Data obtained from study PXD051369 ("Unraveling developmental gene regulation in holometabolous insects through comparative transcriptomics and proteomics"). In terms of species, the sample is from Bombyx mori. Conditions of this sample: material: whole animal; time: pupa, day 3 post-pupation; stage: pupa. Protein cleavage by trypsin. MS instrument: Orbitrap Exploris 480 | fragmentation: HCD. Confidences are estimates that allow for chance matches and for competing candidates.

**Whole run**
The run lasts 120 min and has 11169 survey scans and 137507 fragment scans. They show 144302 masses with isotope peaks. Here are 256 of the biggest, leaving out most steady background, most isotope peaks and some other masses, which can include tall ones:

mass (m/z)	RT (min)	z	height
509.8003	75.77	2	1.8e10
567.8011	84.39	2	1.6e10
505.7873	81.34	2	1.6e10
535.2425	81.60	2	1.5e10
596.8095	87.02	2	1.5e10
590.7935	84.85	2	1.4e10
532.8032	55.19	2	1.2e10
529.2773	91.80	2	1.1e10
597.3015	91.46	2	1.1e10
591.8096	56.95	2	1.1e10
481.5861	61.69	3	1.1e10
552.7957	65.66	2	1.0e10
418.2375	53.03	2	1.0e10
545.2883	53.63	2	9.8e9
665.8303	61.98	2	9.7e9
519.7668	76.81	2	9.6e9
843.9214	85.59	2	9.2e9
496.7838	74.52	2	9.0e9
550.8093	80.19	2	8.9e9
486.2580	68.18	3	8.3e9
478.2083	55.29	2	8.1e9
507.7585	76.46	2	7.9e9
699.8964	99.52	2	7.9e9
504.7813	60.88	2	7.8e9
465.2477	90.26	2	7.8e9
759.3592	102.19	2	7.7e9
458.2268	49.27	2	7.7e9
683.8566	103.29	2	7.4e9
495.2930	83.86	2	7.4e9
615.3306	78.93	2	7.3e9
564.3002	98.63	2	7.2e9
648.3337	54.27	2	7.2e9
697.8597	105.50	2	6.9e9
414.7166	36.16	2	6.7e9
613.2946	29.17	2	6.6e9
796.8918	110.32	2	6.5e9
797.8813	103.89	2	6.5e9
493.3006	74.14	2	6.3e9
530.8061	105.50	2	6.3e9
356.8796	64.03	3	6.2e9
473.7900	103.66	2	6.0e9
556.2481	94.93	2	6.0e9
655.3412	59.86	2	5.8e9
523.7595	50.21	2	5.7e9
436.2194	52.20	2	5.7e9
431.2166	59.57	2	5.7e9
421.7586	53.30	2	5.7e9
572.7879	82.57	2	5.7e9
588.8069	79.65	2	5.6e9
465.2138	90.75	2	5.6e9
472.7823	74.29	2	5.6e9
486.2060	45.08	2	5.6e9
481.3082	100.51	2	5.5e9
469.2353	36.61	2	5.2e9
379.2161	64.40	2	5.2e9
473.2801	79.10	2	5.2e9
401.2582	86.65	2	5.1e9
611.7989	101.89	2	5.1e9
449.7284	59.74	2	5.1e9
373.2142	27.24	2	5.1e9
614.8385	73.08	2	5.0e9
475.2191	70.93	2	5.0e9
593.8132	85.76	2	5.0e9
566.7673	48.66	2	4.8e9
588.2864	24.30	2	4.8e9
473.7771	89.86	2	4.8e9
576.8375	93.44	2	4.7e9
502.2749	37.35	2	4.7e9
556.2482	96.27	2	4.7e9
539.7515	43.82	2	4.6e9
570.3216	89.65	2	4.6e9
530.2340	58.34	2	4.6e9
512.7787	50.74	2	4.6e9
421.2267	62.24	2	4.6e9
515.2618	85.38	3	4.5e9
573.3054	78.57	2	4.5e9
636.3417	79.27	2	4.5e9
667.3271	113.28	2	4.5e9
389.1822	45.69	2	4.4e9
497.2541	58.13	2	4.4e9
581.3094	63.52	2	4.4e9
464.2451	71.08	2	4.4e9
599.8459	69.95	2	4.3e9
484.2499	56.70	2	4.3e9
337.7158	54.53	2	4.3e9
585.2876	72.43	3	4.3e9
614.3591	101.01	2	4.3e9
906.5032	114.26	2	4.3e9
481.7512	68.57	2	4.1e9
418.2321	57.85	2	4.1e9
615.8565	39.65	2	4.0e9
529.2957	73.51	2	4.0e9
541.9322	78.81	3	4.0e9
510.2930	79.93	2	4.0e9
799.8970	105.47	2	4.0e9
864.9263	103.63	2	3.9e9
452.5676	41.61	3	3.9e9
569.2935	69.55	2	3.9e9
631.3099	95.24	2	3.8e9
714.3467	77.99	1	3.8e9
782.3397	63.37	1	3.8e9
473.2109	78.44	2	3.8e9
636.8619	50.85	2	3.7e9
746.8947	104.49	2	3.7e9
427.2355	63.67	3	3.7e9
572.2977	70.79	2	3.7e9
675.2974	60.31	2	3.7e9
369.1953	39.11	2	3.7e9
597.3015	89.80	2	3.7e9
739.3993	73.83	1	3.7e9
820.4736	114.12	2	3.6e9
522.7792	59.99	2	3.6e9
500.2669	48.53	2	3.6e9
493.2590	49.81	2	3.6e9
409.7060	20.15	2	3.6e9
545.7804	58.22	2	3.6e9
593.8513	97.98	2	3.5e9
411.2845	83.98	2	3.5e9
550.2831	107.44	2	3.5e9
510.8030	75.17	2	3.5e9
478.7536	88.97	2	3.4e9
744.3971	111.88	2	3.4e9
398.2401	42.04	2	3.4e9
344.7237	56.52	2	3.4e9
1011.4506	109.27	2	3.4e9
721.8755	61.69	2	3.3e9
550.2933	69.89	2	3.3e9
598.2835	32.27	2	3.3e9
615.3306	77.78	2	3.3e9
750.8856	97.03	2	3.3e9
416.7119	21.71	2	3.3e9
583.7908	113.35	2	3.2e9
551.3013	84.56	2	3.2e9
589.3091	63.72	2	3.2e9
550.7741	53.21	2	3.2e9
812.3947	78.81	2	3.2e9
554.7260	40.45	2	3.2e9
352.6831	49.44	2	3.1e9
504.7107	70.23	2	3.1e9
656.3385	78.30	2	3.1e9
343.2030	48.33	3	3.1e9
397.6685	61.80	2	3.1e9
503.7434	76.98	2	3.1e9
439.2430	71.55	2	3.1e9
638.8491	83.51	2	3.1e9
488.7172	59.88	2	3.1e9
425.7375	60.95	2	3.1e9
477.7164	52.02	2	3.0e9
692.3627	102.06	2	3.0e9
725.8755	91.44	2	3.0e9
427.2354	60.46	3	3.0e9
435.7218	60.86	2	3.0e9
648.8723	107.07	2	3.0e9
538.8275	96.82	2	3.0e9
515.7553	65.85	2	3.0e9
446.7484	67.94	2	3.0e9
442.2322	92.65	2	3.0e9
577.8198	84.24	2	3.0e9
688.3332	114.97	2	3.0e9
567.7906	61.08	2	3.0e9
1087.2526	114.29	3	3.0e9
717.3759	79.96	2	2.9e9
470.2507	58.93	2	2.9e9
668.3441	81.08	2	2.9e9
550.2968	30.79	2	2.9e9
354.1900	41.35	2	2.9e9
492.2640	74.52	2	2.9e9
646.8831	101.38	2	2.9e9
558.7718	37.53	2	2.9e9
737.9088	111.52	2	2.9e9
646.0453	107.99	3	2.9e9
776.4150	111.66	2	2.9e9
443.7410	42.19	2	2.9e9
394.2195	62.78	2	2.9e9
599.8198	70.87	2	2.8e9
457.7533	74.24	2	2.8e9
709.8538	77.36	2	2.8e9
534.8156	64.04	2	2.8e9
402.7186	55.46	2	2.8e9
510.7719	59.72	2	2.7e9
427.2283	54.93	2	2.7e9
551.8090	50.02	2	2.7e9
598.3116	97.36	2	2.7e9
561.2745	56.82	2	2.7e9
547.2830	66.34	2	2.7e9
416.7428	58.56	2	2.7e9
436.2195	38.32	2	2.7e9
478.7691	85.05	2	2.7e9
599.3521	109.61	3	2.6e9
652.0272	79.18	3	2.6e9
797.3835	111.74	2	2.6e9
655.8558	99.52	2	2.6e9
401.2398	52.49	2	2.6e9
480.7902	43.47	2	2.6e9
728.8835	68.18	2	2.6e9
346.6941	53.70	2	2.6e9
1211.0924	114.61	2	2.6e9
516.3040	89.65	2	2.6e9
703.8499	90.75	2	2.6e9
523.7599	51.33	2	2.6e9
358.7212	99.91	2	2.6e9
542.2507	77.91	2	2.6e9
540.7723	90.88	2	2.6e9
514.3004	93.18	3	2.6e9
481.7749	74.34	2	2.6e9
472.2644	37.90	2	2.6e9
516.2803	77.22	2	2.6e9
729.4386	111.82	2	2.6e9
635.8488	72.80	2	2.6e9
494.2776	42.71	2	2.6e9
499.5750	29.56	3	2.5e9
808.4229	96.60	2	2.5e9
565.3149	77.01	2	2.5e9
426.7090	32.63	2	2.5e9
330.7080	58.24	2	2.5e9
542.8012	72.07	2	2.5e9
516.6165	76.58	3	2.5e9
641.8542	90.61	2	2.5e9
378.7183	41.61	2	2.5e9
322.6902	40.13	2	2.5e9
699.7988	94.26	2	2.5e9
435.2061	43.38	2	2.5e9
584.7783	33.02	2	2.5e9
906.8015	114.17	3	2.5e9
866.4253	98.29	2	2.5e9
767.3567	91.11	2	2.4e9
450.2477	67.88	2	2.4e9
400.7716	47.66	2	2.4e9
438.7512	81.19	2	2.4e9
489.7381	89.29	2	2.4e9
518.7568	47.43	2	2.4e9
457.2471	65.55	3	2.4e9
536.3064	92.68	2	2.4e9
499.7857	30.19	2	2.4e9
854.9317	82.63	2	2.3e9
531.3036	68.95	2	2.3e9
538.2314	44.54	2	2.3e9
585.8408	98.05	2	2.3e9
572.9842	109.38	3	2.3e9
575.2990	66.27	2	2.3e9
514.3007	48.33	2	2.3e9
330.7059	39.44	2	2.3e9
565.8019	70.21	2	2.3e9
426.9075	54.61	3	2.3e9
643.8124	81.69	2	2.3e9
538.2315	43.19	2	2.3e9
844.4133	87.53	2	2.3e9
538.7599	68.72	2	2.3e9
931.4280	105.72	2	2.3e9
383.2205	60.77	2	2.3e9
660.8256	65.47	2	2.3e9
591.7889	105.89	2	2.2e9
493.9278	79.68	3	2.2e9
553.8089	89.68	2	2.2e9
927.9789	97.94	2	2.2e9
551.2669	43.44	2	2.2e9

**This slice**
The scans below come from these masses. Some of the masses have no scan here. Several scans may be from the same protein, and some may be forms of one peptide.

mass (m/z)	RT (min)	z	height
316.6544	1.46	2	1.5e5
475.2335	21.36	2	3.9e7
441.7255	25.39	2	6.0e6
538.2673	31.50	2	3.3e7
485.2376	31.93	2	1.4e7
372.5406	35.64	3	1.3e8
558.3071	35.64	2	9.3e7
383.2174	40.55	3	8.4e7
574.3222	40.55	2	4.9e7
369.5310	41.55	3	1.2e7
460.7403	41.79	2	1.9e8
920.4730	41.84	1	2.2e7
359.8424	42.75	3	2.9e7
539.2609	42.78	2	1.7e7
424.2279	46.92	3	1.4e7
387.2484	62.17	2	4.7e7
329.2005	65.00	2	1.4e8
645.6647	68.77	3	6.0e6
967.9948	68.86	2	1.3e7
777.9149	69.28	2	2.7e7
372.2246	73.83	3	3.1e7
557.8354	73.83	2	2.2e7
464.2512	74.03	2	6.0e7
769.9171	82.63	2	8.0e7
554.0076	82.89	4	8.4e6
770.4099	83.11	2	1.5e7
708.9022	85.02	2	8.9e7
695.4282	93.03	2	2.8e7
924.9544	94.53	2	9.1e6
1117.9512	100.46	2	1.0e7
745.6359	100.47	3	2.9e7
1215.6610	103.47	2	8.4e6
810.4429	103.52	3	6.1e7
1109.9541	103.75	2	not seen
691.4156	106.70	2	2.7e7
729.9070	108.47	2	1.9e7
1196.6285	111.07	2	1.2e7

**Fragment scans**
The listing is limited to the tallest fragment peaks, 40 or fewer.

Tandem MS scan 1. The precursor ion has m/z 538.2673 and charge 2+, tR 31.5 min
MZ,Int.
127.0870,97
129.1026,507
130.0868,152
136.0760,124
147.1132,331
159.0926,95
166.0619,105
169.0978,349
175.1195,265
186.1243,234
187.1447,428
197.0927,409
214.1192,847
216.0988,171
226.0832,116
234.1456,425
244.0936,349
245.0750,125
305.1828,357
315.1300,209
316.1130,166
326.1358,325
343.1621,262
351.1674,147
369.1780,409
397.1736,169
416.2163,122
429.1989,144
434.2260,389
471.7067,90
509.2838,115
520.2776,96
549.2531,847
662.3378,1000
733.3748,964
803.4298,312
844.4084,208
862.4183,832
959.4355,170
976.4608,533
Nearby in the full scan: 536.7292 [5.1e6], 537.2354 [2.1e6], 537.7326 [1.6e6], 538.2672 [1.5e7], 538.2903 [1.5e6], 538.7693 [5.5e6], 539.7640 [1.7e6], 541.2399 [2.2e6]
Assigned peaks:
y1-H2O 129.1026
y1-NH3 130.0868
y1 147.1132
a2 186.1243
b2-NH3 197.0927
b2 214.1192
internal-NE-CO 216.0988
internal-NE-H2O 226.0832
y2 234.1456
internal-NE 244.0936
y3 305.1828
internal-NEA 315.1300
internal-DEA 316.1130
b3-NH3 326.1358
b3 343.1621
b4-NH3 397.1736
y4-H2O 416.2163
internal-EAID 429.1989
y4 434.2260
y5 549.2531
y6 662.3378
y7 733.3748
y8-H2O 844.4084
y8 862.4183
y9-NH3 959.4355
y9 976.4608
Interpretation: VNEAIDEASK 0.99
Protein: Double-strand break repair protein (MRE11, Q9GZJ8)

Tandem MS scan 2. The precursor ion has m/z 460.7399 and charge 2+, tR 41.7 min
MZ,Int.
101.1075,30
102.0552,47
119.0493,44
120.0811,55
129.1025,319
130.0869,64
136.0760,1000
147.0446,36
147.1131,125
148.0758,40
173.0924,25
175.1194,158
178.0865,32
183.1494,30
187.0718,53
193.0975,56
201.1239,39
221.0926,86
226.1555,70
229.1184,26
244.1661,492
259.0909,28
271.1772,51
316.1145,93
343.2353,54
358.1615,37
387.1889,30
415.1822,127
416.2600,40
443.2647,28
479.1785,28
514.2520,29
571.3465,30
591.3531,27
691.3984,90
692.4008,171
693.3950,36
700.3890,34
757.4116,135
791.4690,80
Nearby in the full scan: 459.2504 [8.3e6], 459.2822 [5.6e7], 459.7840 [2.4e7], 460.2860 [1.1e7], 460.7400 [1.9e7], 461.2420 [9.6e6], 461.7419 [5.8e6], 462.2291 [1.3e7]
Assigned peaks:
immonium K 101.1075
immonium E 102.0552
y1-H2O 129.1025
y1-NH3 130.0869
immonium Y 136.0760
y1 147.1131
internal-GE 187.0718
a2 193.0975
internal-EV-CO 201.1239
b2 221.0926
y2-H2O 226.1555
internal-EV 229.1184
y2 244.1661
internal-EE 259.0909
internal-GEE 316.1145
y3 343.2353
internal-EEV 358.1615
internal-GEEV 415.1822
b4 479.1785
y5 571.3465
y6 700.3890
y7 757.4116
Interpretation: YGEEVVPK 0.99
Protein: Angiotensin-converting enzyme (B9X255)

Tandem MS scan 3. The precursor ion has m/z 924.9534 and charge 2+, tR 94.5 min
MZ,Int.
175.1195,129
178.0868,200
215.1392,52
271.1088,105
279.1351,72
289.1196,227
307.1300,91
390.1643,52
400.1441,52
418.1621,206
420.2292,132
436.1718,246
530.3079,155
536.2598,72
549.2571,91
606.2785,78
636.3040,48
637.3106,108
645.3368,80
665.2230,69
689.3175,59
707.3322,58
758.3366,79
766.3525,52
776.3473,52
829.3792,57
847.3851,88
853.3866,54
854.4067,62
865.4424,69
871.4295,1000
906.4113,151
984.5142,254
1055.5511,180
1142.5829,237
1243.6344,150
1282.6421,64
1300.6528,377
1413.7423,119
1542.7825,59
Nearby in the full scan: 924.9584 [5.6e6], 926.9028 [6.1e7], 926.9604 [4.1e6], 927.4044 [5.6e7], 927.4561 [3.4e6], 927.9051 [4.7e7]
Assigned peaks:
y1 175.1195
a1 178.0868
a2 279.1351
b2-H2O 289.1196
b2 307.1300
b3-H2O 418.1621
b3 436.1718
y4 530.3079
b4 549.2571
b5 606.2785
y5 645.3368
b6-H2O 689.3175
b6 707.3322
b7-H2O 776.3473
b8-H2O 847.3851
y7-NH3 854.4067
y7 871.4295
y8 984.5142
y9 1055.5511
y10 1142.5829
y11 1243.6344
y12-H2O 1282.6421
y12 1300.6528
y13 1413.7423
y14 1542.7825
Interpretation: [+42.0106]-YTELGTSALPEDLNQR 0.85
Protein: Angiotensin-converting enzyme (B9X255)

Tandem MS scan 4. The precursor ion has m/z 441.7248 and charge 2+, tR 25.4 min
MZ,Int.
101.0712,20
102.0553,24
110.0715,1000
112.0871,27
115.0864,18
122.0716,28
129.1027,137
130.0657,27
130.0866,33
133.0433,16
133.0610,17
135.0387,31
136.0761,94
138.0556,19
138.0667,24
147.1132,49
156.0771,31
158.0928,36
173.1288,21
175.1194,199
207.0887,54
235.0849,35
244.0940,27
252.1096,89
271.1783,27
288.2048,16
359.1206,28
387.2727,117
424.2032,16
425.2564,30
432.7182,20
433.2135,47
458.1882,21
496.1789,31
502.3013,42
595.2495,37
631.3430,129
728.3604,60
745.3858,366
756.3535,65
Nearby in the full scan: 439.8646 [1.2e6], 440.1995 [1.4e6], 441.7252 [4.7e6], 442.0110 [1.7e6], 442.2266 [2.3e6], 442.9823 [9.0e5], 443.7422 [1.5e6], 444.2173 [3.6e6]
Assigned peaks:
immonium E 102.0553
immonium H 110.0715
immonium R-NH3 112.0871
y1-NH3 158.0928
y1 175.1194
b2-NH3 235.0849
internal-NE 244.0940
b2 252.1096
y2-NH3 271.1783
y2 288.2048
internal-NED 359.1206
y3 387.2727
precursor-H2O 2+ 432.7182
precursor-NH3 2+ 433.2135
internal-NEDV 458.1882
b4 496.1789
y4 502.3013
b5 595.2495
y5 631.3430
y6-NH3 728.3604
y6 745.3858
Interpretation: HNEDVLR 0.99
Protein: Double-strand break repair protein (MRE11, Q9GZJ8)

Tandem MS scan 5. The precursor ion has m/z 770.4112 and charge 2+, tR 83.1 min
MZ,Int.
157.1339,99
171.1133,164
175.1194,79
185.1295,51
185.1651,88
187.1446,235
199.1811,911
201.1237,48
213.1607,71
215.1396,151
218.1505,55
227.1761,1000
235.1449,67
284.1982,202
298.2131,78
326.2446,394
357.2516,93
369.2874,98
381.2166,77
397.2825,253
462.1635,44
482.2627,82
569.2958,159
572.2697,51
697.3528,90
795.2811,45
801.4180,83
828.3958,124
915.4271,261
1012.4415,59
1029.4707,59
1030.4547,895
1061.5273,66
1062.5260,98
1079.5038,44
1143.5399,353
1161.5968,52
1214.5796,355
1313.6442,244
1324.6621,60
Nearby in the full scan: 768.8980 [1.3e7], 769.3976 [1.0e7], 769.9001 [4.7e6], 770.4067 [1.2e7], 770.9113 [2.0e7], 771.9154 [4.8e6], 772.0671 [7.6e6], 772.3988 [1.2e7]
Assigned peaks:
internal-AI-CO 157.1339
internal-VA 171.1133
internal-AI 185.1295
internal-IV-CO 185.1651
a2 199.1811
y2-NH3 201.1237
internal-IV 213.1607
y2 218.1505
b2 227.1761
internal-IVA 284.1982
b3 326.2446
a4 369.2874
y3 381.2166
b4 397.2825
internal-N[+0.9840]SMQ 462.1635
y4 482.2627
y5 569.2958
y10 2+ 572.2697
y6 697.3528
y7 828.3958
y8 915.4271
y9-H2O 1012.4415
y9 1030.4547
y10 1143.5399
y11 1214.5796
y12 1313.6442
Interpretation: LIVAIN[+0.9840]SMQSTYAK 0.99
Protein: Angiotensin-converting enzyme (B9X255)

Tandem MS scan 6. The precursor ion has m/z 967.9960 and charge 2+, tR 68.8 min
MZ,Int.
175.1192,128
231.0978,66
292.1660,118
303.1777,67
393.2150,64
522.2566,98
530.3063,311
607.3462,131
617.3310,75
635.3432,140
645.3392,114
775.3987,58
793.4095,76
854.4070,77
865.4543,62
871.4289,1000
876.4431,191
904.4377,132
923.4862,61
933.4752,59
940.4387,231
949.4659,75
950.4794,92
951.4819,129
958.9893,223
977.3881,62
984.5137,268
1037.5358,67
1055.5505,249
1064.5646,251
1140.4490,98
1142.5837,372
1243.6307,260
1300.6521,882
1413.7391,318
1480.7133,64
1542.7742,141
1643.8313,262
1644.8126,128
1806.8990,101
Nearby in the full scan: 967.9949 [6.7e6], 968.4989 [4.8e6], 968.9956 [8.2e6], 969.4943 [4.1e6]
Relative to scan 3, this peptide measures about 86.09 Da heavier. Recurring here: scan 3's y7, y8, y9, y10, y11, y12, y13 and y14. Moved by the same mass: scan 3's b2 to 393.2150 (b3 here), b3 to 522.2566 (b4 here), b4 to 635.3432 (b5 here), b6 to 793.4095 (b7 here).
Assigned peaks:
y1 175.1192
internal-TE 231.0978
b2 292.1660
y2 303.1777
b3 393.2150
b4 522.2566
y4 530.3063
a5 607.3462
b5-H2O 617.3310
b5 635.3432
y5 645.3392
b7-H2O 775.3987
b7 793.4095
y7-NH3 854.4070
y7 871.4289
a9 923.4862
b9-H2O 933.4752
b9 951.4819
precursor-H2O 2+ 958.9893
y8 984.5137
y9-H2O 1037.5358
y9 1055.5505
b10 1064.5646
y10 1142.5837
y11 1243.6307
y12 1300.6521
y13 1413.7391
y14 1542.7742
y15 1643.8313
y16 1806.8990
Interpretation: KYTELGTSALPEDLNQR 0.99
Protein: Angiotensin-converting enzyme (B9X255)

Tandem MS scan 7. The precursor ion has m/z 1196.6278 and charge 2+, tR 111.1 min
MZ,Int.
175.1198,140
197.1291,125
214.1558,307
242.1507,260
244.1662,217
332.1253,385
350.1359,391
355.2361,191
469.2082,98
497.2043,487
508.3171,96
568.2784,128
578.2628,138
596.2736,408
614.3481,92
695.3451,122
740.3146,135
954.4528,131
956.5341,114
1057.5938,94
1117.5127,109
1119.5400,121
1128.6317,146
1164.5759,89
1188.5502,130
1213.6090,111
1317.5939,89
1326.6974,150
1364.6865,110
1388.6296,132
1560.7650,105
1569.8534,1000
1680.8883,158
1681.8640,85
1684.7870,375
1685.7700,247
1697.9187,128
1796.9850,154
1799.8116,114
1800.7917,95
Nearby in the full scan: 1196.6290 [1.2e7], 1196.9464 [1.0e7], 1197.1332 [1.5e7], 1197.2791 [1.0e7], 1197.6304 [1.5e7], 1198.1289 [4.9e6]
Assigned peaks:
y2 244.1662
b3-H2O 332.1253
b3 350.1359
a4 469.2082
b4 497.2043
a5 568.2784
b5-H2O 578.2628
b5 596.2736
y6 614.3481
b6 695.3451
y11 1057.5938
y12 1128.6317
y17 1569.8534
y18-NH3 1680.8883
y18 1697.9187
y19 1796.9850
Interpretation: DSFFVVQPGSTVATSLAAGEALPK 0.90
Protein: Double-strand break repair protein (MRE11, Q9GZJ8)

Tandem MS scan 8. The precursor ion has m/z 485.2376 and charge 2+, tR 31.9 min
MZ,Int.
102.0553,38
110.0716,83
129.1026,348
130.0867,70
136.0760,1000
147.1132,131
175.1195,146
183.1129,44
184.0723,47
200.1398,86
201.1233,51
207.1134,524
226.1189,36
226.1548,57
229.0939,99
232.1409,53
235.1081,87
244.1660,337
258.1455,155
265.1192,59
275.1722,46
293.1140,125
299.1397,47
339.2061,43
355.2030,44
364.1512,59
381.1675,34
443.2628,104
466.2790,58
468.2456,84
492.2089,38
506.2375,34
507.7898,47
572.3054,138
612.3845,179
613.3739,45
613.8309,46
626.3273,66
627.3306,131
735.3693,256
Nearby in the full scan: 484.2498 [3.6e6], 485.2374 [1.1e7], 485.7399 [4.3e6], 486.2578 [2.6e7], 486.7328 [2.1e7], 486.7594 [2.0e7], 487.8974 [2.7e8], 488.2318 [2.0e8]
Assigned peaks:
immonium E 102.0553
y1-H2O 129.1026
y1-NH3 130.0867
immonium Y 136.0760
y1 147.1132
a2 207.1134
internal-QP 226.1189
y2-H2O 226.1548
b2 235.1081
y2 244.1660
internal-YE-CO 265.1192
internal-YE 293.1140
internal-YEA 364.1512
y4 443.2628
internal-YEAQ 492.2089
y5 572.3054
y6 735.3693
Interpretation: AYYEAQPK 0.99
Protein: Double-strand break repair protein (MRE11, Q9GZJ8)

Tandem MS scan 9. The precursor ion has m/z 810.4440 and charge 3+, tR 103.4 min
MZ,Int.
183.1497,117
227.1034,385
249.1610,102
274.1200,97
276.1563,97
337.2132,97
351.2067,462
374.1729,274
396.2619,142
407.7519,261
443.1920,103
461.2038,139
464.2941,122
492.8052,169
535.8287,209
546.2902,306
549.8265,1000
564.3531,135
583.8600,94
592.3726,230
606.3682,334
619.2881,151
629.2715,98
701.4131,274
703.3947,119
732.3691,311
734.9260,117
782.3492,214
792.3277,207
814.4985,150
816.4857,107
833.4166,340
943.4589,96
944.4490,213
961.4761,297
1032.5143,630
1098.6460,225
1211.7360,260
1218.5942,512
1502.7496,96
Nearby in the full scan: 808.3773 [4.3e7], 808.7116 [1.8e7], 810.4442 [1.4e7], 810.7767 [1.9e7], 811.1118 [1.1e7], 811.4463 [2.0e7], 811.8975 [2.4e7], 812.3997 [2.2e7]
Assigned peaks:
y2 276.1563
b7 2+ 351.2067
b4 396.2619
b8 2+ 407.7519
b9 2+ 464.2941
b10 2+ 492.8052
y5 546.2902
b11 2+ 549.8265
b6 564.3531
b12 2+ 606.3682
b7 701.4131
y6 732.3691
b14 2+ 734.9260
b8 814.4985
y7 833.4166
y8-H2O 943.4589
y8-NH3 944.4490
y8 961.4761
y9 1032.5143
b11 1098.6460
b12 1211.7360
y10 1218.5942
y13 1502.7496
Interpretation: KGPIPAHLLGNIWAQTWGNVEK 0.99
Protein: Angiotensin-converting enzyme (B9X255)

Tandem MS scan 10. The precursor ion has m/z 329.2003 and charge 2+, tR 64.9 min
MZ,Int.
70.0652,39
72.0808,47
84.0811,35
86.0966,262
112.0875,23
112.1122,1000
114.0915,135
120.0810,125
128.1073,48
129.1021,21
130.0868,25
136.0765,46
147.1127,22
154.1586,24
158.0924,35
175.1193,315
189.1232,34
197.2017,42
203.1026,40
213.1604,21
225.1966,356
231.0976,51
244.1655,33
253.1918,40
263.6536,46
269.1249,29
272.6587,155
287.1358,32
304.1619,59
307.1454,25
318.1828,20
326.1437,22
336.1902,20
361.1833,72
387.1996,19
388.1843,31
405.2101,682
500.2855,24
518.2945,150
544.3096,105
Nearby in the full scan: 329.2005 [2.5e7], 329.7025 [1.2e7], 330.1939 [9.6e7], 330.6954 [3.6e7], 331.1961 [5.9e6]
Assigned peaks: none
Interpretation: unknown

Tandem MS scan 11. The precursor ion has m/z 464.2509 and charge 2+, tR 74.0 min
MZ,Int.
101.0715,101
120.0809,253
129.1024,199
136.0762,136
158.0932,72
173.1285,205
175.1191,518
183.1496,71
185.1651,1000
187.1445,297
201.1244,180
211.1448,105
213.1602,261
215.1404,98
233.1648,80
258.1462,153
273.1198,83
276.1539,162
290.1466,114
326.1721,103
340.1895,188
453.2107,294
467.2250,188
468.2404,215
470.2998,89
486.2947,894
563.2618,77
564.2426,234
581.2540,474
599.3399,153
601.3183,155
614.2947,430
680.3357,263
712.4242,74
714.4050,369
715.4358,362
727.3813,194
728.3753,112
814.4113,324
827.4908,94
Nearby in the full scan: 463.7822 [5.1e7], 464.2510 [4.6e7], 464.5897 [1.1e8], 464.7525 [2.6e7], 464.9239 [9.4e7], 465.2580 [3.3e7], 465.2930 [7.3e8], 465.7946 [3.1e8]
Assigned peaks:
immonium F 120.0809
immonium Y 136.0762
y1-NH3 158.0932
a2 173.1285
y1 175.1191
b2 201.1244
y3 467.2250
y4 614.2947
y5 727.3813
y6 814.4113
Interpretation: LSIFYER 0.90
Protein: Double-strand break repair protein (MRE11, Q9GZJ8)
Probable co-eluting peptide: VIIDPLEK/2 at m/z 463.78, with b2 213.1602, y2 276.1539, y4 486.2947, y5 601.3183, y6 714.4050, y7 827.4908

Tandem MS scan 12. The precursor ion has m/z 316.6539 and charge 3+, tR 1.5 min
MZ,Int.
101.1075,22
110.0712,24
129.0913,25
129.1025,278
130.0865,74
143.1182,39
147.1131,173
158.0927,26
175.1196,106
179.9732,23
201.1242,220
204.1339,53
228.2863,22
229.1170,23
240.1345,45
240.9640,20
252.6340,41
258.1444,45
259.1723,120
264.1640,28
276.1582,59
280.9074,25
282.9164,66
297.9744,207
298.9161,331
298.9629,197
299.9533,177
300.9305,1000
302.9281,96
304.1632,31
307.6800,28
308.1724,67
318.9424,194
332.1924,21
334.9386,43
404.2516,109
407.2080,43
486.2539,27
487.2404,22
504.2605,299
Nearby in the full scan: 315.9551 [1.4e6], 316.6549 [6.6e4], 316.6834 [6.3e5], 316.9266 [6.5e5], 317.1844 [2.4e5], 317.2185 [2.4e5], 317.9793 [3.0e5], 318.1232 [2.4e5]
Assigned peaks: none
Interpretation: no confident match

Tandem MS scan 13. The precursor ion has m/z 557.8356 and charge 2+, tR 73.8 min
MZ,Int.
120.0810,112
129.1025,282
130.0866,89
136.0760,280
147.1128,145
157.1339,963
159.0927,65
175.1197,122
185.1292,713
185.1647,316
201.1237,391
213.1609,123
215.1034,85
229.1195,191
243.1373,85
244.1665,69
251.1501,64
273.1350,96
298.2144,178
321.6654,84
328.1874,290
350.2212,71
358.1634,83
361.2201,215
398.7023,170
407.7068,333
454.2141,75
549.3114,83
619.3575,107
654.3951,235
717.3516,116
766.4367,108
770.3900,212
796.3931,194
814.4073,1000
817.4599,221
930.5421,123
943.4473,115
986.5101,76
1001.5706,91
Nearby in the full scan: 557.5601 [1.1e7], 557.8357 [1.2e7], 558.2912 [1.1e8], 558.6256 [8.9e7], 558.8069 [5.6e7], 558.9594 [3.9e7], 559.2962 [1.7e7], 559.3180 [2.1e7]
Assigned peaks:
y1-H2O 129.1025
y1-NH3 130.0866
immonium Y 136.0760
y1 147.1128
a2 157.1339
b2 185.1292
b3 298.2144
y6 654.3951
y7 817.4599
y8 930.5421
Interpretation: LALYGLSHLK 0.99
Protein: Double-strand break repair protein (MRE11, Q9GZJ8)

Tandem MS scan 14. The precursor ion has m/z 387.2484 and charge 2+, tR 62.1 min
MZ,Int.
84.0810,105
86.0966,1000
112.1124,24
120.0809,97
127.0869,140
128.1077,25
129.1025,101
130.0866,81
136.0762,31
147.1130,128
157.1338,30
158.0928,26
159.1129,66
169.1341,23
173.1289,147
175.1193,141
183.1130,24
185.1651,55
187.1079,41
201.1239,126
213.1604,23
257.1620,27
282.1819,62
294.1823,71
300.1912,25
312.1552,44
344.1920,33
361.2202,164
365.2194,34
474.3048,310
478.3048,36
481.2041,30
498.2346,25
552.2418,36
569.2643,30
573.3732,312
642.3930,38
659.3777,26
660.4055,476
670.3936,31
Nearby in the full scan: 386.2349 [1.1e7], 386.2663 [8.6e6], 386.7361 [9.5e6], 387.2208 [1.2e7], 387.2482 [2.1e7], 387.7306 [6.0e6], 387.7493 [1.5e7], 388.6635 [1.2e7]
Assigned peaks:
immonium L/I 86.0966
y1-NH3 158.0928
internal-SV-CO 159.1129
a2 173.1289
y1 175.1193
b2-H2O 183.1130
internal-VL-CO 185.1651
internal-SV 187.1079
b2 201.1239
internal-VL 213.1604
y2-NH3 257.1620
b3-H2O 282.1819
b3 300.1912
y3-NH3 344.1920
y3 361.2202
y4 474.3048
y5 573.3732
y6-H2O 642.3930
y6 660.4055
Interpretation: LSVLSVR 0.99
Protein: Double-strand break repair protein (MRE11, Q9GZJ8)

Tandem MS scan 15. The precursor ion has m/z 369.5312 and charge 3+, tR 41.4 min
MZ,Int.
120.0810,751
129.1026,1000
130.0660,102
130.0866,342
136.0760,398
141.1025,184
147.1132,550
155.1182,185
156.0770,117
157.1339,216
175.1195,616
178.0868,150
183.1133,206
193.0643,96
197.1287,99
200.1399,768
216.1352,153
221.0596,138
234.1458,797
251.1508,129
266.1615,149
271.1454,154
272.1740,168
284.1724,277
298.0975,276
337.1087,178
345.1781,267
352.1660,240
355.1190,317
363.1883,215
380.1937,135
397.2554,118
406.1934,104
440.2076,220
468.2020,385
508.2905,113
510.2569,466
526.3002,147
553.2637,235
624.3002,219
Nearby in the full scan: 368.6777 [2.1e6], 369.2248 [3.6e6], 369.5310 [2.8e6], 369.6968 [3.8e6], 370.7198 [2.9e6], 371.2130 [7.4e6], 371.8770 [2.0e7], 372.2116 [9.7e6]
Assigned peaks:
y1-H2O 129.1026
y1-NH3 130.0866
y1 147.1132
y2-H2O 266.1615
y2 284.1724
b2 298.0975
b3-H2O 337.1087
b3 355.1190
internal-EIH 380.1937
y3 397.2554
a4 440.2076
b4 468.2020
y4-H2O 508.2905
y4 526.3002
Interpretation: HC[+57.0215]GLLEIHK 0.99
Protein: Double-strand break repair protein (MRE11, Q9GZJ8)

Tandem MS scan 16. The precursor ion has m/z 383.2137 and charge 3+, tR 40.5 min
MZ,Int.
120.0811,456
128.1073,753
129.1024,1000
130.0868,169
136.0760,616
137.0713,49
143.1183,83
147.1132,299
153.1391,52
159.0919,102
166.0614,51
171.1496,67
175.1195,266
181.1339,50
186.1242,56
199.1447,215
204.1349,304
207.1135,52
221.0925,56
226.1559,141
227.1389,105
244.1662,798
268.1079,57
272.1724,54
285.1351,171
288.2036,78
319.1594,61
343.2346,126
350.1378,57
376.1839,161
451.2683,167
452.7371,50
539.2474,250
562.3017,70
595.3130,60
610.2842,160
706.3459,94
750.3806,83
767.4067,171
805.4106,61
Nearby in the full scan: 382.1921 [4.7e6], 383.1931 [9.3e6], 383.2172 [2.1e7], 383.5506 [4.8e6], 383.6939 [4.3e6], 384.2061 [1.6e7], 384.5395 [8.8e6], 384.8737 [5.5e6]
Relative to scan 2, the neutral mass is about 227.15 Da heavier. The peaks in common include that scan's y1, y2 and y3. Shifted by that mass: that scan's b4 to 706.3459 (b6 here).
Assigned peaks:
y1-H2O 129.1024
y1-NH3 130.0868
immonium Y 136.0760
y1 147.1132
y2-H2O 226.1559
y2-NH3 227.1389
y2 244.1662
y3 343.2346
internal-YGE 350.1378
b6 706.3459
b7 805.4106
Interpretation: VKYGEEVVPK 0.90
Protein: Angiotensin-converting enzyme (B9X255)

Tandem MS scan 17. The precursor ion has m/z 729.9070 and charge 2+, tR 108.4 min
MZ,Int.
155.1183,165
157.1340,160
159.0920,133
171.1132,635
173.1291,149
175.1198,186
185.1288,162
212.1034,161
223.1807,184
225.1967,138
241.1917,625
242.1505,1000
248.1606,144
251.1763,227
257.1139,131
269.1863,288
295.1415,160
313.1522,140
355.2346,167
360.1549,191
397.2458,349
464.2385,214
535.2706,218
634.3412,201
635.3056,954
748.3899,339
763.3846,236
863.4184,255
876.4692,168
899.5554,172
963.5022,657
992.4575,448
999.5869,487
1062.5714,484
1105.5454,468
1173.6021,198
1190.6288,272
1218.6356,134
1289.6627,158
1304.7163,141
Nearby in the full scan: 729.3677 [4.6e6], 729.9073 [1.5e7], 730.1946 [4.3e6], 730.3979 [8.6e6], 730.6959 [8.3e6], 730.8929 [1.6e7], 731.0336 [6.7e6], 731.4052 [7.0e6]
Assigned peaks:
a2 241.1917
y2 248.1606
b2-H2O 251.1763
b2 269.1863
b3 397.2458
y4 464.2385
y5 535.2706
y6 634.3412
y7 763.3846
y8 876.4692
y9 963.5022
y10 1062.5714
y11-NH3 1173.6021
y11 1190.6288
Interpretation: [+42.0106]-LLQVSLEVASETK 0.65
Protein: Angiotensin-converting enzyme (B9X255), if the peptide is right

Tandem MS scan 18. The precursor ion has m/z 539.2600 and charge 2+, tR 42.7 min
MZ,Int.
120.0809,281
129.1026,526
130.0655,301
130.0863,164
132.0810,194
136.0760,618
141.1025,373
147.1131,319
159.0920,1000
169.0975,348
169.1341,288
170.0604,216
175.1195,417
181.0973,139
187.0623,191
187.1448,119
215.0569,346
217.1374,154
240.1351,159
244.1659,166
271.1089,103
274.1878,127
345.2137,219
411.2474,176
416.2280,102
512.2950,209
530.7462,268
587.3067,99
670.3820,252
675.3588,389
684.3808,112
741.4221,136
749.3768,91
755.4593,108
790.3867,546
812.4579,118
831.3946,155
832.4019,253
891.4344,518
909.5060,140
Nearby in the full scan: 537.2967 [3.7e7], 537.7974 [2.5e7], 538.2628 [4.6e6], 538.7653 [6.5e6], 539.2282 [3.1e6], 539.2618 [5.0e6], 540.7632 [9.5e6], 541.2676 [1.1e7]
Assigned peaks:
immonium Y 136.0760
immonium W 159.0920
y1 175.1195
y2 274.1878
y3 411.2474
y4 512.2950
precursor-NH3 2+ 530.7462
y5 675.3588
y6 790.3867
y7 891.4344
Interpretation: WTDYTHVR 0.99
Protein: Double-strand break repair protein (MRE11, Q9GZJ8)

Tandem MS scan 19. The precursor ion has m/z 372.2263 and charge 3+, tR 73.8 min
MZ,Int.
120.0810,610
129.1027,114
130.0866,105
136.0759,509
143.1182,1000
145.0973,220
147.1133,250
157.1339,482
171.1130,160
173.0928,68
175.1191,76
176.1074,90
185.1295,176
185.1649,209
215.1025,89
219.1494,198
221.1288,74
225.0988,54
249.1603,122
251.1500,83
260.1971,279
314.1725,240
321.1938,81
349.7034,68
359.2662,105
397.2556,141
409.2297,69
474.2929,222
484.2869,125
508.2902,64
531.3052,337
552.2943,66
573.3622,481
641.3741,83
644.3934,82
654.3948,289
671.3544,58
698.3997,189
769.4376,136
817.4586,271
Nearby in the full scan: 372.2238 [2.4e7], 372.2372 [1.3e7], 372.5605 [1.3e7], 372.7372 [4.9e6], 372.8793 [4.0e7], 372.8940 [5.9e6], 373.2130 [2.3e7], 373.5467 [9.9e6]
The same neutral mass as scan 13, at another charge and at about the same time. Recurring here: that scan's b2, y1, y6 and y7.
Assigned peaks:
y1-H2O 129.1027
y1-NH3 130.0866
immonium Y 136.0759
y1 147.1133
a2 157.1339
b2 185.1295
y2 260.1971
y3 397.2556
y7 2+ 409.2297
y4 484.2869
y6 654.3948
y7 817.4586
Interpretation: LALYGLSHLK 0.99
Protein: Double-strand break repair protein (MRE11, Q9GZJ8)

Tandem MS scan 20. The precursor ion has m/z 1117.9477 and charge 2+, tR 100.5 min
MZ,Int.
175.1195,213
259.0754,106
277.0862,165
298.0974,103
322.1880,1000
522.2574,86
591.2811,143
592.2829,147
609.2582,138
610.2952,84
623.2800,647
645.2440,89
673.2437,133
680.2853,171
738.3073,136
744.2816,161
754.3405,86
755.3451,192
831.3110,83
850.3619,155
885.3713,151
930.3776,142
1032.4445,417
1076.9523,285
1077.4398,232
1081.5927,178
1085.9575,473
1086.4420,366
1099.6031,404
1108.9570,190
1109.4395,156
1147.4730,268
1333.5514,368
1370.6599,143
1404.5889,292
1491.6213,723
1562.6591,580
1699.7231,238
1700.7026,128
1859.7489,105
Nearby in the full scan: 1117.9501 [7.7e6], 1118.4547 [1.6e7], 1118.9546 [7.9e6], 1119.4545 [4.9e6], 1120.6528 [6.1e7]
Assigned peaks:
y1 175.1195
b2-H2O 259.0754
b2 277.0862
internal-C[+57.0215]H 298.0974
y2 322.1880
y5 623.2800
b5 673.2437
b6-CH4SO 680.2853
y6 738.3073
b6 744.2816
b7 831.3110
y14 2+ 850.3619
y7 885.3713
y15 2+ 930.3776
y8 1032.4445
precursor-CH4SO 2+ 1085.9575
precursor-NH3 2+ 1109.4395
y9 1147.4730
y10 1333.5514
y11 1404.5889
y12 1491.6213
y13 1562.6591
y14 1699.7231
y15 1859.7489
Interpretation: EM[+15.9949]VC[+57.0215]HASAWDFFDGEDFR 0.99
Protein: Angiotensin-converting enzyme (B9X255)

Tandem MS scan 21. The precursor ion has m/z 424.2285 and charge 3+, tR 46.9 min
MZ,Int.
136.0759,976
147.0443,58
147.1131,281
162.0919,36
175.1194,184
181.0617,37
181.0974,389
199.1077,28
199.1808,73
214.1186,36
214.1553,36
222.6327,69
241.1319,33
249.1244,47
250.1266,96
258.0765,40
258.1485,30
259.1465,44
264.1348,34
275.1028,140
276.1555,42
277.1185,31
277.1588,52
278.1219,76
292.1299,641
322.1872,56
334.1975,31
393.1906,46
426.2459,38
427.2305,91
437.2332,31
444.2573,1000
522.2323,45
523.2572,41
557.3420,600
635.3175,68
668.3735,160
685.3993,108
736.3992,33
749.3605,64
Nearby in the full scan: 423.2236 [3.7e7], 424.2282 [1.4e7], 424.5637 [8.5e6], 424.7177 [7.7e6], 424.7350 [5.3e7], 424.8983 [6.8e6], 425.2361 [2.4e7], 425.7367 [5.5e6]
Assigned peaks: none
Interpretation: no reliable match

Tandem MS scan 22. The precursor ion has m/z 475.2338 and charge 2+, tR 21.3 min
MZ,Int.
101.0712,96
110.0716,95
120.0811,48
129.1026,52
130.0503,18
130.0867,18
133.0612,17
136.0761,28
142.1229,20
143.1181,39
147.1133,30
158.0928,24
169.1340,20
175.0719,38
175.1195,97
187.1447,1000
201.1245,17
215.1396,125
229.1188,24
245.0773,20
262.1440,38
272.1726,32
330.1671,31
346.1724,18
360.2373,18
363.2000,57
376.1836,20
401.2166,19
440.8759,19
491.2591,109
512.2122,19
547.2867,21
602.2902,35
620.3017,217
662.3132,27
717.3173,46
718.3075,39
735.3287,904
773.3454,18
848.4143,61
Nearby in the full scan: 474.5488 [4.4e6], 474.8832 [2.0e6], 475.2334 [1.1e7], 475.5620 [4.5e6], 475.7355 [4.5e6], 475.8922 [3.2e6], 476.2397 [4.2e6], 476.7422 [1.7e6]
Assigned peaks:
immonium Q 101.0712
y1-NH3 158.0928
y1 175.1195
a2 187.1447
internal-LD-CO 201.1245
b2 215.1396
internal-LD 229.1188
internal-DE 245.0773
b3 330.1671
y3-NH3 346.1724
y3 363.2000
y4 491.2591
y5-H2O 602.2902
y5 620.3017
y6-H2O 717.3173
y6-NH3 718.3075
y6 735.3287
y7 848.4143
Interpretation: TLDEQTSR 0.99
Protein: Angiotensin-converting enzyme (B9X255)

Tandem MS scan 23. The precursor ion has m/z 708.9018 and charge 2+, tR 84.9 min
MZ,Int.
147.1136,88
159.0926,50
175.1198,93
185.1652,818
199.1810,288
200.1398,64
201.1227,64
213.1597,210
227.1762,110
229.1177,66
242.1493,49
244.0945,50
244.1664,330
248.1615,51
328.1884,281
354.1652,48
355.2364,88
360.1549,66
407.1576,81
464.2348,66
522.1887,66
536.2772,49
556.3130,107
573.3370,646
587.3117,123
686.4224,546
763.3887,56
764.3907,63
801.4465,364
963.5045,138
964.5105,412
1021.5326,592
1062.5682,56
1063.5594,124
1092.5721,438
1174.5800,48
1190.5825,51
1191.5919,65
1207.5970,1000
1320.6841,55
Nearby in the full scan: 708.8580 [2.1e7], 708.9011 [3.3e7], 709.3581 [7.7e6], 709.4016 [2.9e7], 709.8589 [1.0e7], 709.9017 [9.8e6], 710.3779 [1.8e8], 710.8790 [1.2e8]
Assigned peaks:
y1 147.1136
a2 199.1810
b2 227.1762
y2 248.1615
b3 355.2364
y4 464.2348
y11-NH3 2+ 587.3117
y7 763.3887
y9 963.5045
y10 1062.5682
Interpretation: LLQVSLEVASETK 0.90
Protein: Angiotensin-converting enzyme (B9X255)

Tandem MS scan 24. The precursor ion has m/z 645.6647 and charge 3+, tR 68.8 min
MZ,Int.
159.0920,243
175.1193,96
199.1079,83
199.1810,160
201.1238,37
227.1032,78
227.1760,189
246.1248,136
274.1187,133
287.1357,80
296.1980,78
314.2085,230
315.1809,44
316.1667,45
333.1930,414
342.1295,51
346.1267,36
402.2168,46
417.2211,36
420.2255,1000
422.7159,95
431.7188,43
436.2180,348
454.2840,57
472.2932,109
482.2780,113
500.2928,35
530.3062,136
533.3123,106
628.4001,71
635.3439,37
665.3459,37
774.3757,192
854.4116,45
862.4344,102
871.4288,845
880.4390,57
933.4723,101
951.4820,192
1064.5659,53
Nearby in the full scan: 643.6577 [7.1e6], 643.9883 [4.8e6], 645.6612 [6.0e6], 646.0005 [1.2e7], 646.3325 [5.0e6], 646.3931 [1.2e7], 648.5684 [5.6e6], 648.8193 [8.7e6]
The same neutral mass as scan 6, at another charge and at about the same time. Recurring here: scan 6's b5, b9, b10, y1, y4 and y7.
Assigned peaks:
y1 175.1193
internal-PED 342.1295
y3 417.2211
b8-H2O 2+ 431.7188
y7 2+ 436.2180
y4 530.3062
b5 635.3439
y6 774.3757
b8-H2O 862.4344
y7 871.4288
b8 880.4390
b9-H2O 933.4723
b9 951.4820
b10 1064.5659
Interpretation: KYTELGTSALPEDLNQR 0.99
Protein: Angiotensin-converting enzyme (B9X255)

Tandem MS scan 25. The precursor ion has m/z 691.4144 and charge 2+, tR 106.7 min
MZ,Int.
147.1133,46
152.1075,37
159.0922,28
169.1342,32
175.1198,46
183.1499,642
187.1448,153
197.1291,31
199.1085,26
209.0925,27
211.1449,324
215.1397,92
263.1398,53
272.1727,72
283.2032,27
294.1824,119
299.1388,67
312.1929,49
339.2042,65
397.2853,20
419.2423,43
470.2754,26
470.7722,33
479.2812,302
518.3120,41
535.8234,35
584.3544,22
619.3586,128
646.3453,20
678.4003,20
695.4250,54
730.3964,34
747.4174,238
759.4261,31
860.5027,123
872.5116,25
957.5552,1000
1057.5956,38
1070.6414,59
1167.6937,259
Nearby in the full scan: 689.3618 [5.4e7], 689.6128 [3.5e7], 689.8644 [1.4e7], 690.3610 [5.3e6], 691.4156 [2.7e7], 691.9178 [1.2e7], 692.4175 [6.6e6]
Assigned peaks:
internal-PL-CO 183.1499
a2 187.1448
b2-H2O 197.1291
internal-TP 199.1085
internal-PL 211.1449
b2 215.1397
y2 263.1398
b3-H2O 294.1824
b3 312.1929
internal-PLQ 339.2042
y3 419.2423
y8-H2O 2+ 470.2754
y8-NH3 2+ 470.7722
y8 2+ 479.2812
y4 518.3120
y9 2+ 535.8234
y10 2+ 584.3544
y5 619.3586
internal-PLQTVR 695.4250
y6-NH3 730.3964
y6 747.4174
y7 860.5027
y8 957.5552
y9 1070.6414
y10 1167.6937
Interpretation: LTPLPLQTVRPF 0.99
Protein: Double-strand break repair protein (MRE11, Q9GZJ8)

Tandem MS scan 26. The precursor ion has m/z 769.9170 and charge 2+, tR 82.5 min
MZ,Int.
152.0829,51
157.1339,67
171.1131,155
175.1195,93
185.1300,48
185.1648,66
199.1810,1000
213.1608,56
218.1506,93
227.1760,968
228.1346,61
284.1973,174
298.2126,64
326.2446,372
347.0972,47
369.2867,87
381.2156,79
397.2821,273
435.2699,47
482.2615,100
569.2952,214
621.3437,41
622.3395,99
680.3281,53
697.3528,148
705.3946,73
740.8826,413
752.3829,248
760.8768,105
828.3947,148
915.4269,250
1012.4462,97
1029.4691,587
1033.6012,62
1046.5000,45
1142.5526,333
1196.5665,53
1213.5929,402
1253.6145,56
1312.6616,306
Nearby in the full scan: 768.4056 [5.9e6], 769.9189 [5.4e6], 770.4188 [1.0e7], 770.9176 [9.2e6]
Relative to scan 5, this peptide measures about 0.99 Da lighter. The peaks in common include that scan's b4, y2, y3, y4, y5, y6, y7 and y8. Shifted by that mass: that scan's y9 to 1029.4691, y10 to 1142.5526, y11 to 1213.5929, y12 to 1312.6616.
Assigned peaks:
internal-AI-CO 157.1339
internal-VA 171.1131
internal-AI 185.1300
internal-IV-CO 185.1648
a2 199.1810
internal-IV 213.1608
y2 218.1506
b2 227.1760
internal-IN 228.1346
internal-IVA 284.1973
b3 326.2446
a4 369.2867
y3 381.2156
b4 397.2821
y4 482.2615
y5 569.2952
y6-NH3 680.3281
y6 697.3528
y7 828.3947
y8 915.4269
y9-NH3 1012.4462
y9 1029.4691
y10 1142.5526
y11-NH3 1196.5665
y11 1213.5929
y12 1312.6616
Interpretation: LIVAINSMQSTYAK 0.99
Protein: Angiotensin-converting enzyme (B9X255)

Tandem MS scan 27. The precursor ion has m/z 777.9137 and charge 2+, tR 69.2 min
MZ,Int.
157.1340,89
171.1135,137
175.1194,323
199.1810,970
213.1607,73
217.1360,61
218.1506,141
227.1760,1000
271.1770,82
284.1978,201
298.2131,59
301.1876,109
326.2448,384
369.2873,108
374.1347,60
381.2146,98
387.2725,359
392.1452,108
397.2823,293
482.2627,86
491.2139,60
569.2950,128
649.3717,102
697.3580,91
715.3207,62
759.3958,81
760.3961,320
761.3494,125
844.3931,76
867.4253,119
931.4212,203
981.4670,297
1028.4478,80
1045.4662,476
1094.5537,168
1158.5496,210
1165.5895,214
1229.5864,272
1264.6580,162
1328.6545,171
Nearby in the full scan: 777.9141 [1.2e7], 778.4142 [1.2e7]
Against scan 26, this peptide measures about 15.99 Da heavier. Shared peaks include scan 26's b2, b3, b4, y2, y3, y4, y5 and y6. Moved by the same mass: scan 26's y7 to 844.3931, y8 to 931.4212, y9 to 1045.4662, y10 to 1158.5496, y11 to 1229.5864.
Assigned peaks:
internal-VA 171.1135
a2 199.1810
internal-IV 213.1607
y2 218.1506
b2 227.1760
internal-IVA 284.1978
b3 326.2448
a4 369.2873
y3 381.2146
b4 397.2823
y4 482.2627
y5 569.2950
y6 697.3580
y7 844.3931
y8-CH4SO 867.4253
y8 931.4212
y9-CH4SO 981.4670
y9-NH3 1028.4478
y9 1045.4662
y10-CH4SO 1094.5537
y10 1158.5496
y11-CH4SO 1165.5895
y11 1229.5864
y12-CH4SO 1264.6580
y12 1328.6545
Interpretation: LIVAINSM[+15.9949]QSTYAK 0.99
Protein: Angiotensin-converting enzyme (B9X255)

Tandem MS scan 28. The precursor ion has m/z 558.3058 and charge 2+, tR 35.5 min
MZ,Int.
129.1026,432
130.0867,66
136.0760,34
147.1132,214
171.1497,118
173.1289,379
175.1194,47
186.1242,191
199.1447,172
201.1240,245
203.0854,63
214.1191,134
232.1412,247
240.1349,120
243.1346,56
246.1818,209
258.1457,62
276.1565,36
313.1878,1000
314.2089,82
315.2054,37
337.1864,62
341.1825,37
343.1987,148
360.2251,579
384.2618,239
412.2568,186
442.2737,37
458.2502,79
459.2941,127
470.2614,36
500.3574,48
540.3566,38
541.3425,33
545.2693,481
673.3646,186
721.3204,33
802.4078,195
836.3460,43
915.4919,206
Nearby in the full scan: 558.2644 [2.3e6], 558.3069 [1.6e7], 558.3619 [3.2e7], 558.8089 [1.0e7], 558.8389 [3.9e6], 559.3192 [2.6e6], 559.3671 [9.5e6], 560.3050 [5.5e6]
Assigned peaks:
a2 173.1289
y1 175.1194
b2 201.1240
y2 232.1412
b3 314.2089
y6 2+ 337.1864
y8 2+ 458.2502
y5 545.2693
y6 673.3646
y7 802.4078
y8 915.4919
Interpretation: SILEKPTDGR 0.99
Protein: Angiotensin-converting enzyme (B9X255)

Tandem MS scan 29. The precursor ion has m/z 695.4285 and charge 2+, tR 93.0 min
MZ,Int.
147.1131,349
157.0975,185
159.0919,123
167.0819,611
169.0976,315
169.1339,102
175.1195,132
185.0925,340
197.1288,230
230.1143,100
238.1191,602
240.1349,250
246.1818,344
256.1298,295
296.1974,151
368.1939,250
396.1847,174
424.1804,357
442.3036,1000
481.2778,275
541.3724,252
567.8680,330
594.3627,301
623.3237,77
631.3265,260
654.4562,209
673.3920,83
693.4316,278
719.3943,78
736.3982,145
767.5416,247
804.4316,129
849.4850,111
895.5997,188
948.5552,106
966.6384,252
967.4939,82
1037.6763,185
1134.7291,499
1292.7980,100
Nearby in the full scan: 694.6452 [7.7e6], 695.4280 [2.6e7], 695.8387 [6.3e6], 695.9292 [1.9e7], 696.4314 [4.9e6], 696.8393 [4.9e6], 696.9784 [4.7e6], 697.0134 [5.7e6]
Assigned peaks:
y1 147.1131
a2 157.0975
b2-H2O 167.0819
internal-AP 169.0976
internal-VP-CO 169.1339
b2 185.0925
internal-VP 197.1288
b3-H2O 238.1191
internal-APA 240.1349
y2 246.1818
b3 256.1298
internal-VPV 296.1974
internal-PAAQ 368.1939
y4 442.3036
internal-PAAQL 481.2778
y5 541.3724
y11 2+ 567.8680
internal-PAAQLI 594.3627
y6 654.4562
b8 736.3982
y7 767.5416
b9 849.4850
y8 895.5997
b10 948.5552
y9 966.6384
y10 1037.6763
y11 1134.7291
y13 1292.7980
Interpretation: PSAPAAQLIVPVVK 0.99
Protein: Double-strand break repair protein (MRE11, Q9GZJ8)

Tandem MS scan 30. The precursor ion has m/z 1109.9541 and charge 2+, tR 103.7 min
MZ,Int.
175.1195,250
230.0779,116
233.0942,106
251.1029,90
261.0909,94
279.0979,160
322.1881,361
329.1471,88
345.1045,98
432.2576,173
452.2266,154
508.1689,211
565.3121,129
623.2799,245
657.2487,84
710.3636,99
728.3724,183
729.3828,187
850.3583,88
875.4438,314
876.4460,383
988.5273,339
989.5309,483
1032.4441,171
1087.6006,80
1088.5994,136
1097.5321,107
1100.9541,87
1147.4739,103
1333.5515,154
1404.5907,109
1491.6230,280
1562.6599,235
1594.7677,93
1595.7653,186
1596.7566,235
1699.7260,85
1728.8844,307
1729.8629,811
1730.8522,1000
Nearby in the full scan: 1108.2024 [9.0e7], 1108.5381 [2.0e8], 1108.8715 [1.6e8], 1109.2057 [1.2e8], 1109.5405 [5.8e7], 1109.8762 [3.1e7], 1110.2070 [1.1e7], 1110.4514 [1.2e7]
Compared with scan 20, this peptide measures about 15.99 Da lighter. The peaks in common include scan 20's y8, y9, y10, y11, y12, y13, y14 and y14 2+. Moved by the same mass: that scan's b2 to 261.0909, b5 to 657.2487.
Assigned peaks:
y1 175.1195
a2 233.0942
b2 261.0909
y2 322.1881
y5 623.2799
b5 657.2487
y14 2+ 850.3583
y8 1032.4441
precursor-H2O 2+ 1100.9541
y9 1147.4739
y10 1333.5515
y11 1404.5907
y12 1491.6230
y13 1562.6599
y14 1699.7260
Interpretation: EMVC[+57.0215]HASAWDFFDGEDFR 0.99
Protein: Angiotensin-converting enzyme (B9X255)

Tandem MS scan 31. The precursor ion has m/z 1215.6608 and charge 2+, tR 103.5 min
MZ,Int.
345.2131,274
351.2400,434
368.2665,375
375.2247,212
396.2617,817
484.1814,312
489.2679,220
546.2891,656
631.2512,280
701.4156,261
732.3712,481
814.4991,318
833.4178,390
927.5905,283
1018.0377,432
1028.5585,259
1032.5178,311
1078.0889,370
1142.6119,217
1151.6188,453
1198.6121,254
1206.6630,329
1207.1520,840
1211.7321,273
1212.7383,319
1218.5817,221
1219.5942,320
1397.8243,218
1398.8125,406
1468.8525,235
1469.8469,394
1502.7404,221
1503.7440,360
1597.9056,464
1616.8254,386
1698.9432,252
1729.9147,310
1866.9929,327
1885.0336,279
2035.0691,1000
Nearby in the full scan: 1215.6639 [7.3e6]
Compared with scan 9, this peptide measures about 1.00 Da heavier. Recurring here: that scan's b4, b7, b8, b12, y5, y6 and y7. Shifted by that mass: that scan's y10 to 1219.5942, y13 to 1503.7440.
Assigned peaks:
y3 375.2247
b4 396.2617
y4 489.2679
y5 546.2891
b7 701.4156
y6 732.3712
b8 814.4991
y7 833.4178
b9 927.5905
y18 2+ 1018.0377
b19 2+ 1028.5585
b20 2+ 1078.0889
b21 2+ 1142.6119
y21 2+ 1151.6188
precursor-H2O 2+ 1206.6630
precursor-NH3 2+ 1207.1520
b12 1211.7321
b12 isotope 1212.7383
y10 1219.5942
b13 1397.8243
b14 1468.8525
b14 isotope 1469.8469
y13 1503.7440
b15 1597.9056
y14 1616.8254
b16 1698.9432
y15 1729.9147
b17-H2O 1866.9929
b17 1885.0336
y18 2035.0691
Interpretation: KGPIPAHLLGNIWAQ[+0.9840]TWGNVEK 0.85
Protein: Angiotensin-converting enzyme (B9X255)

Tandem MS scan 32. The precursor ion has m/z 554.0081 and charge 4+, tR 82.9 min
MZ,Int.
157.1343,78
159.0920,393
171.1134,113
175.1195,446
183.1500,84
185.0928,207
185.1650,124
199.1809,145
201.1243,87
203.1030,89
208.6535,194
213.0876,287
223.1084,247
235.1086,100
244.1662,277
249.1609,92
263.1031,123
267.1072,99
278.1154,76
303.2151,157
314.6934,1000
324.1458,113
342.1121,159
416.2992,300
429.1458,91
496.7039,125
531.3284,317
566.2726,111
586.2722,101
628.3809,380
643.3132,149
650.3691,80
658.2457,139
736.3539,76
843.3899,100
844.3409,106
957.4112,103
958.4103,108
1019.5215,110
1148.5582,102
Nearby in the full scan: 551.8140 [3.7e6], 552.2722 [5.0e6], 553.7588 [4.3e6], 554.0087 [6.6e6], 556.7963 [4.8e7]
Assigned peaks:
immonium W 159.0920
y1 175.1195
a2 203.1030
y3 2+ 208.6535
b2-H2O 213.0876
internal-HE 267.1072
y2 303.2151
y5 2+ 314.6934
internal-WH 324.1458
y3 416.2992
y4 531.3284
y9-NH3 2+ 566.2726
y5 628.3809
y10 2+ 643.3132
y11 2+ 736.3539
y8 1019.5215
y9 1148.5582
Interpretation: ETM[+15.9949]SYLWHEFEDPDLKR selected as M+1 0.95
Protein: Angiotensin-converting enzyme (B9X255)

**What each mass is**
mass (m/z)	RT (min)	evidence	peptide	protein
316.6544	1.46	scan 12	no label	-
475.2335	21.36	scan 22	TLDEQTSR	Angiotensin-converting enzyme (B9X255)
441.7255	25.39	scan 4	HNEDVLR	MRE11
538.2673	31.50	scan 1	VNEAIDEASK	MRE11
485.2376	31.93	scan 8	AYYEAQPK	MRE11
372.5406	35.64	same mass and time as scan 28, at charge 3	SILEKPTDGR	Angiotensin-converting enzyme (B9X255)
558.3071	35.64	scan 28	SILEKPTDGR	Angiotensin-converting enzyme (B9X255)
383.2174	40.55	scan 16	VKYGEEVVPK	Angiotensin-converting enzyme (B9X255)
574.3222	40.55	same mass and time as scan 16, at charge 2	VKYGEEVVPK	Angiotensin-converting enzyme (B9X255)
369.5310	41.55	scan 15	HC[+57.0215]GLLEIHK	MRE11
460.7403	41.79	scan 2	YGEEVVPK	Angiotensin-converting enzyme (B9X255)
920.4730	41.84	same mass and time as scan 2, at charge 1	YGEEVVPK	Angiotensin-converting enzyme (B9X255)
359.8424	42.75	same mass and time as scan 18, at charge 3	WTDYTHVR	MRE11
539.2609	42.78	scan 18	WTDYTHVR	MRE11
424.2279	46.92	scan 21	no label	-
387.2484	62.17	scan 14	LSVLSVR	MRE11
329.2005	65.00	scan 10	no label	-
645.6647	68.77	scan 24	KYTELGTSALPEDLNQR	Angiotensin-converting enzyme (B9X255)
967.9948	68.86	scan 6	KYTELGTSALPEDLNQR	Angiotensin-converting enzyme (B9X255)
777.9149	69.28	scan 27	LIVAINSM[+15.9949]QSTYAK	Angiotensin-converting enzyme (B9X255)
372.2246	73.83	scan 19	LALYGLSHLK	MRE11
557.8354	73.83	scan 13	LALYGLSHLK	MRE11
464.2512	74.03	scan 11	LSIFYER	MRE11
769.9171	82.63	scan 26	LIVAINSMQSTYAK	Angiotensin-converting enzyme (B9X255)
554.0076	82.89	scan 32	ETM[+15.9949]SYLWHEFEDPDLKR selected as M+1	Angiotensin-converting enzyme (B9X255)
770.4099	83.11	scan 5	LIVAIN[+0.9840]SMQSTYAK	Angiotensin-converting enzyme (B9X255)
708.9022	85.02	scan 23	LLQVSLEVASETK	Angiotensin-converting enzyme (B9X255)
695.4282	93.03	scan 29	PSAPAAQLIVPVVK	MRE11
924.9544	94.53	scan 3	[+42.0106]-YTELGTSALPEDLNQR	Angiotensin-converting enzyme (B9X255)
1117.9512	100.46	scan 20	EM[+15.9949]VC[+57.0215]HASAWDFFDGEDFR	Angiotensin-converting enzyme (B9X255)
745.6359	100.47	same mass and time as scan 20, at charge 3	EM[+15.9949]VC[+57.0215]HASAWDFFDGEDFR	Angiotensin-converting enzyme (B9X255)
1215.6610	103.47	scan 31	KGPIPAHLLGNIWAQ[+0.9840]TWGNVEK	Angiotensin-converting enzyme (B9X255)
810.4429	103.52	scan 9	KGPIPAHLLGNIWAQTWGNVEK	Angiotensin-converting enzyme (B9X255)
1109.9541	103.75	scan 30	EMVC[+57.0215]HASAWDFFDGEDFR	Angiotensin-converting enzyme (B9X255)
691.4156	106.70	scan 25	LTPLPLQTVRPF	MRE11
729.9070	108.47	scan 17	[+42.0106]-LLQVSLEVASETK (uncertain)	Angiotensin-converting enzyme (B9X255), if the peptide is right
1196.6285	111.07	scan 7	DSFFVVQPGSTVATSLAAGEALPK	MRE11

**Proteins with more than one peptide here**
- Scans 1, 4, 7, 8, 11, 13, 14, 15, 18, 19, 25 and 29: 11 peptides of Double-strand break repair protein (MRE11, Q9GZJ8). These scans cover residues 154-161, 174-183, 258-290, 295-306, 337-346, 362-368, 431-438, 442-448, 461-467 and 521-534 of its 610 residues.
- Scans 2, 3, 5, 6, 9, 16, 20, 22, 23, 24, 26, 27, 28, 30, 31 and 32: 11 peptides of Angiotensin-converting enzyme (B9X255). These scans cover residues 41-48, 72-84, 89-105, 109-139, 251-282 and 333-360 of its 647 residues. Scan 17 may belong here too.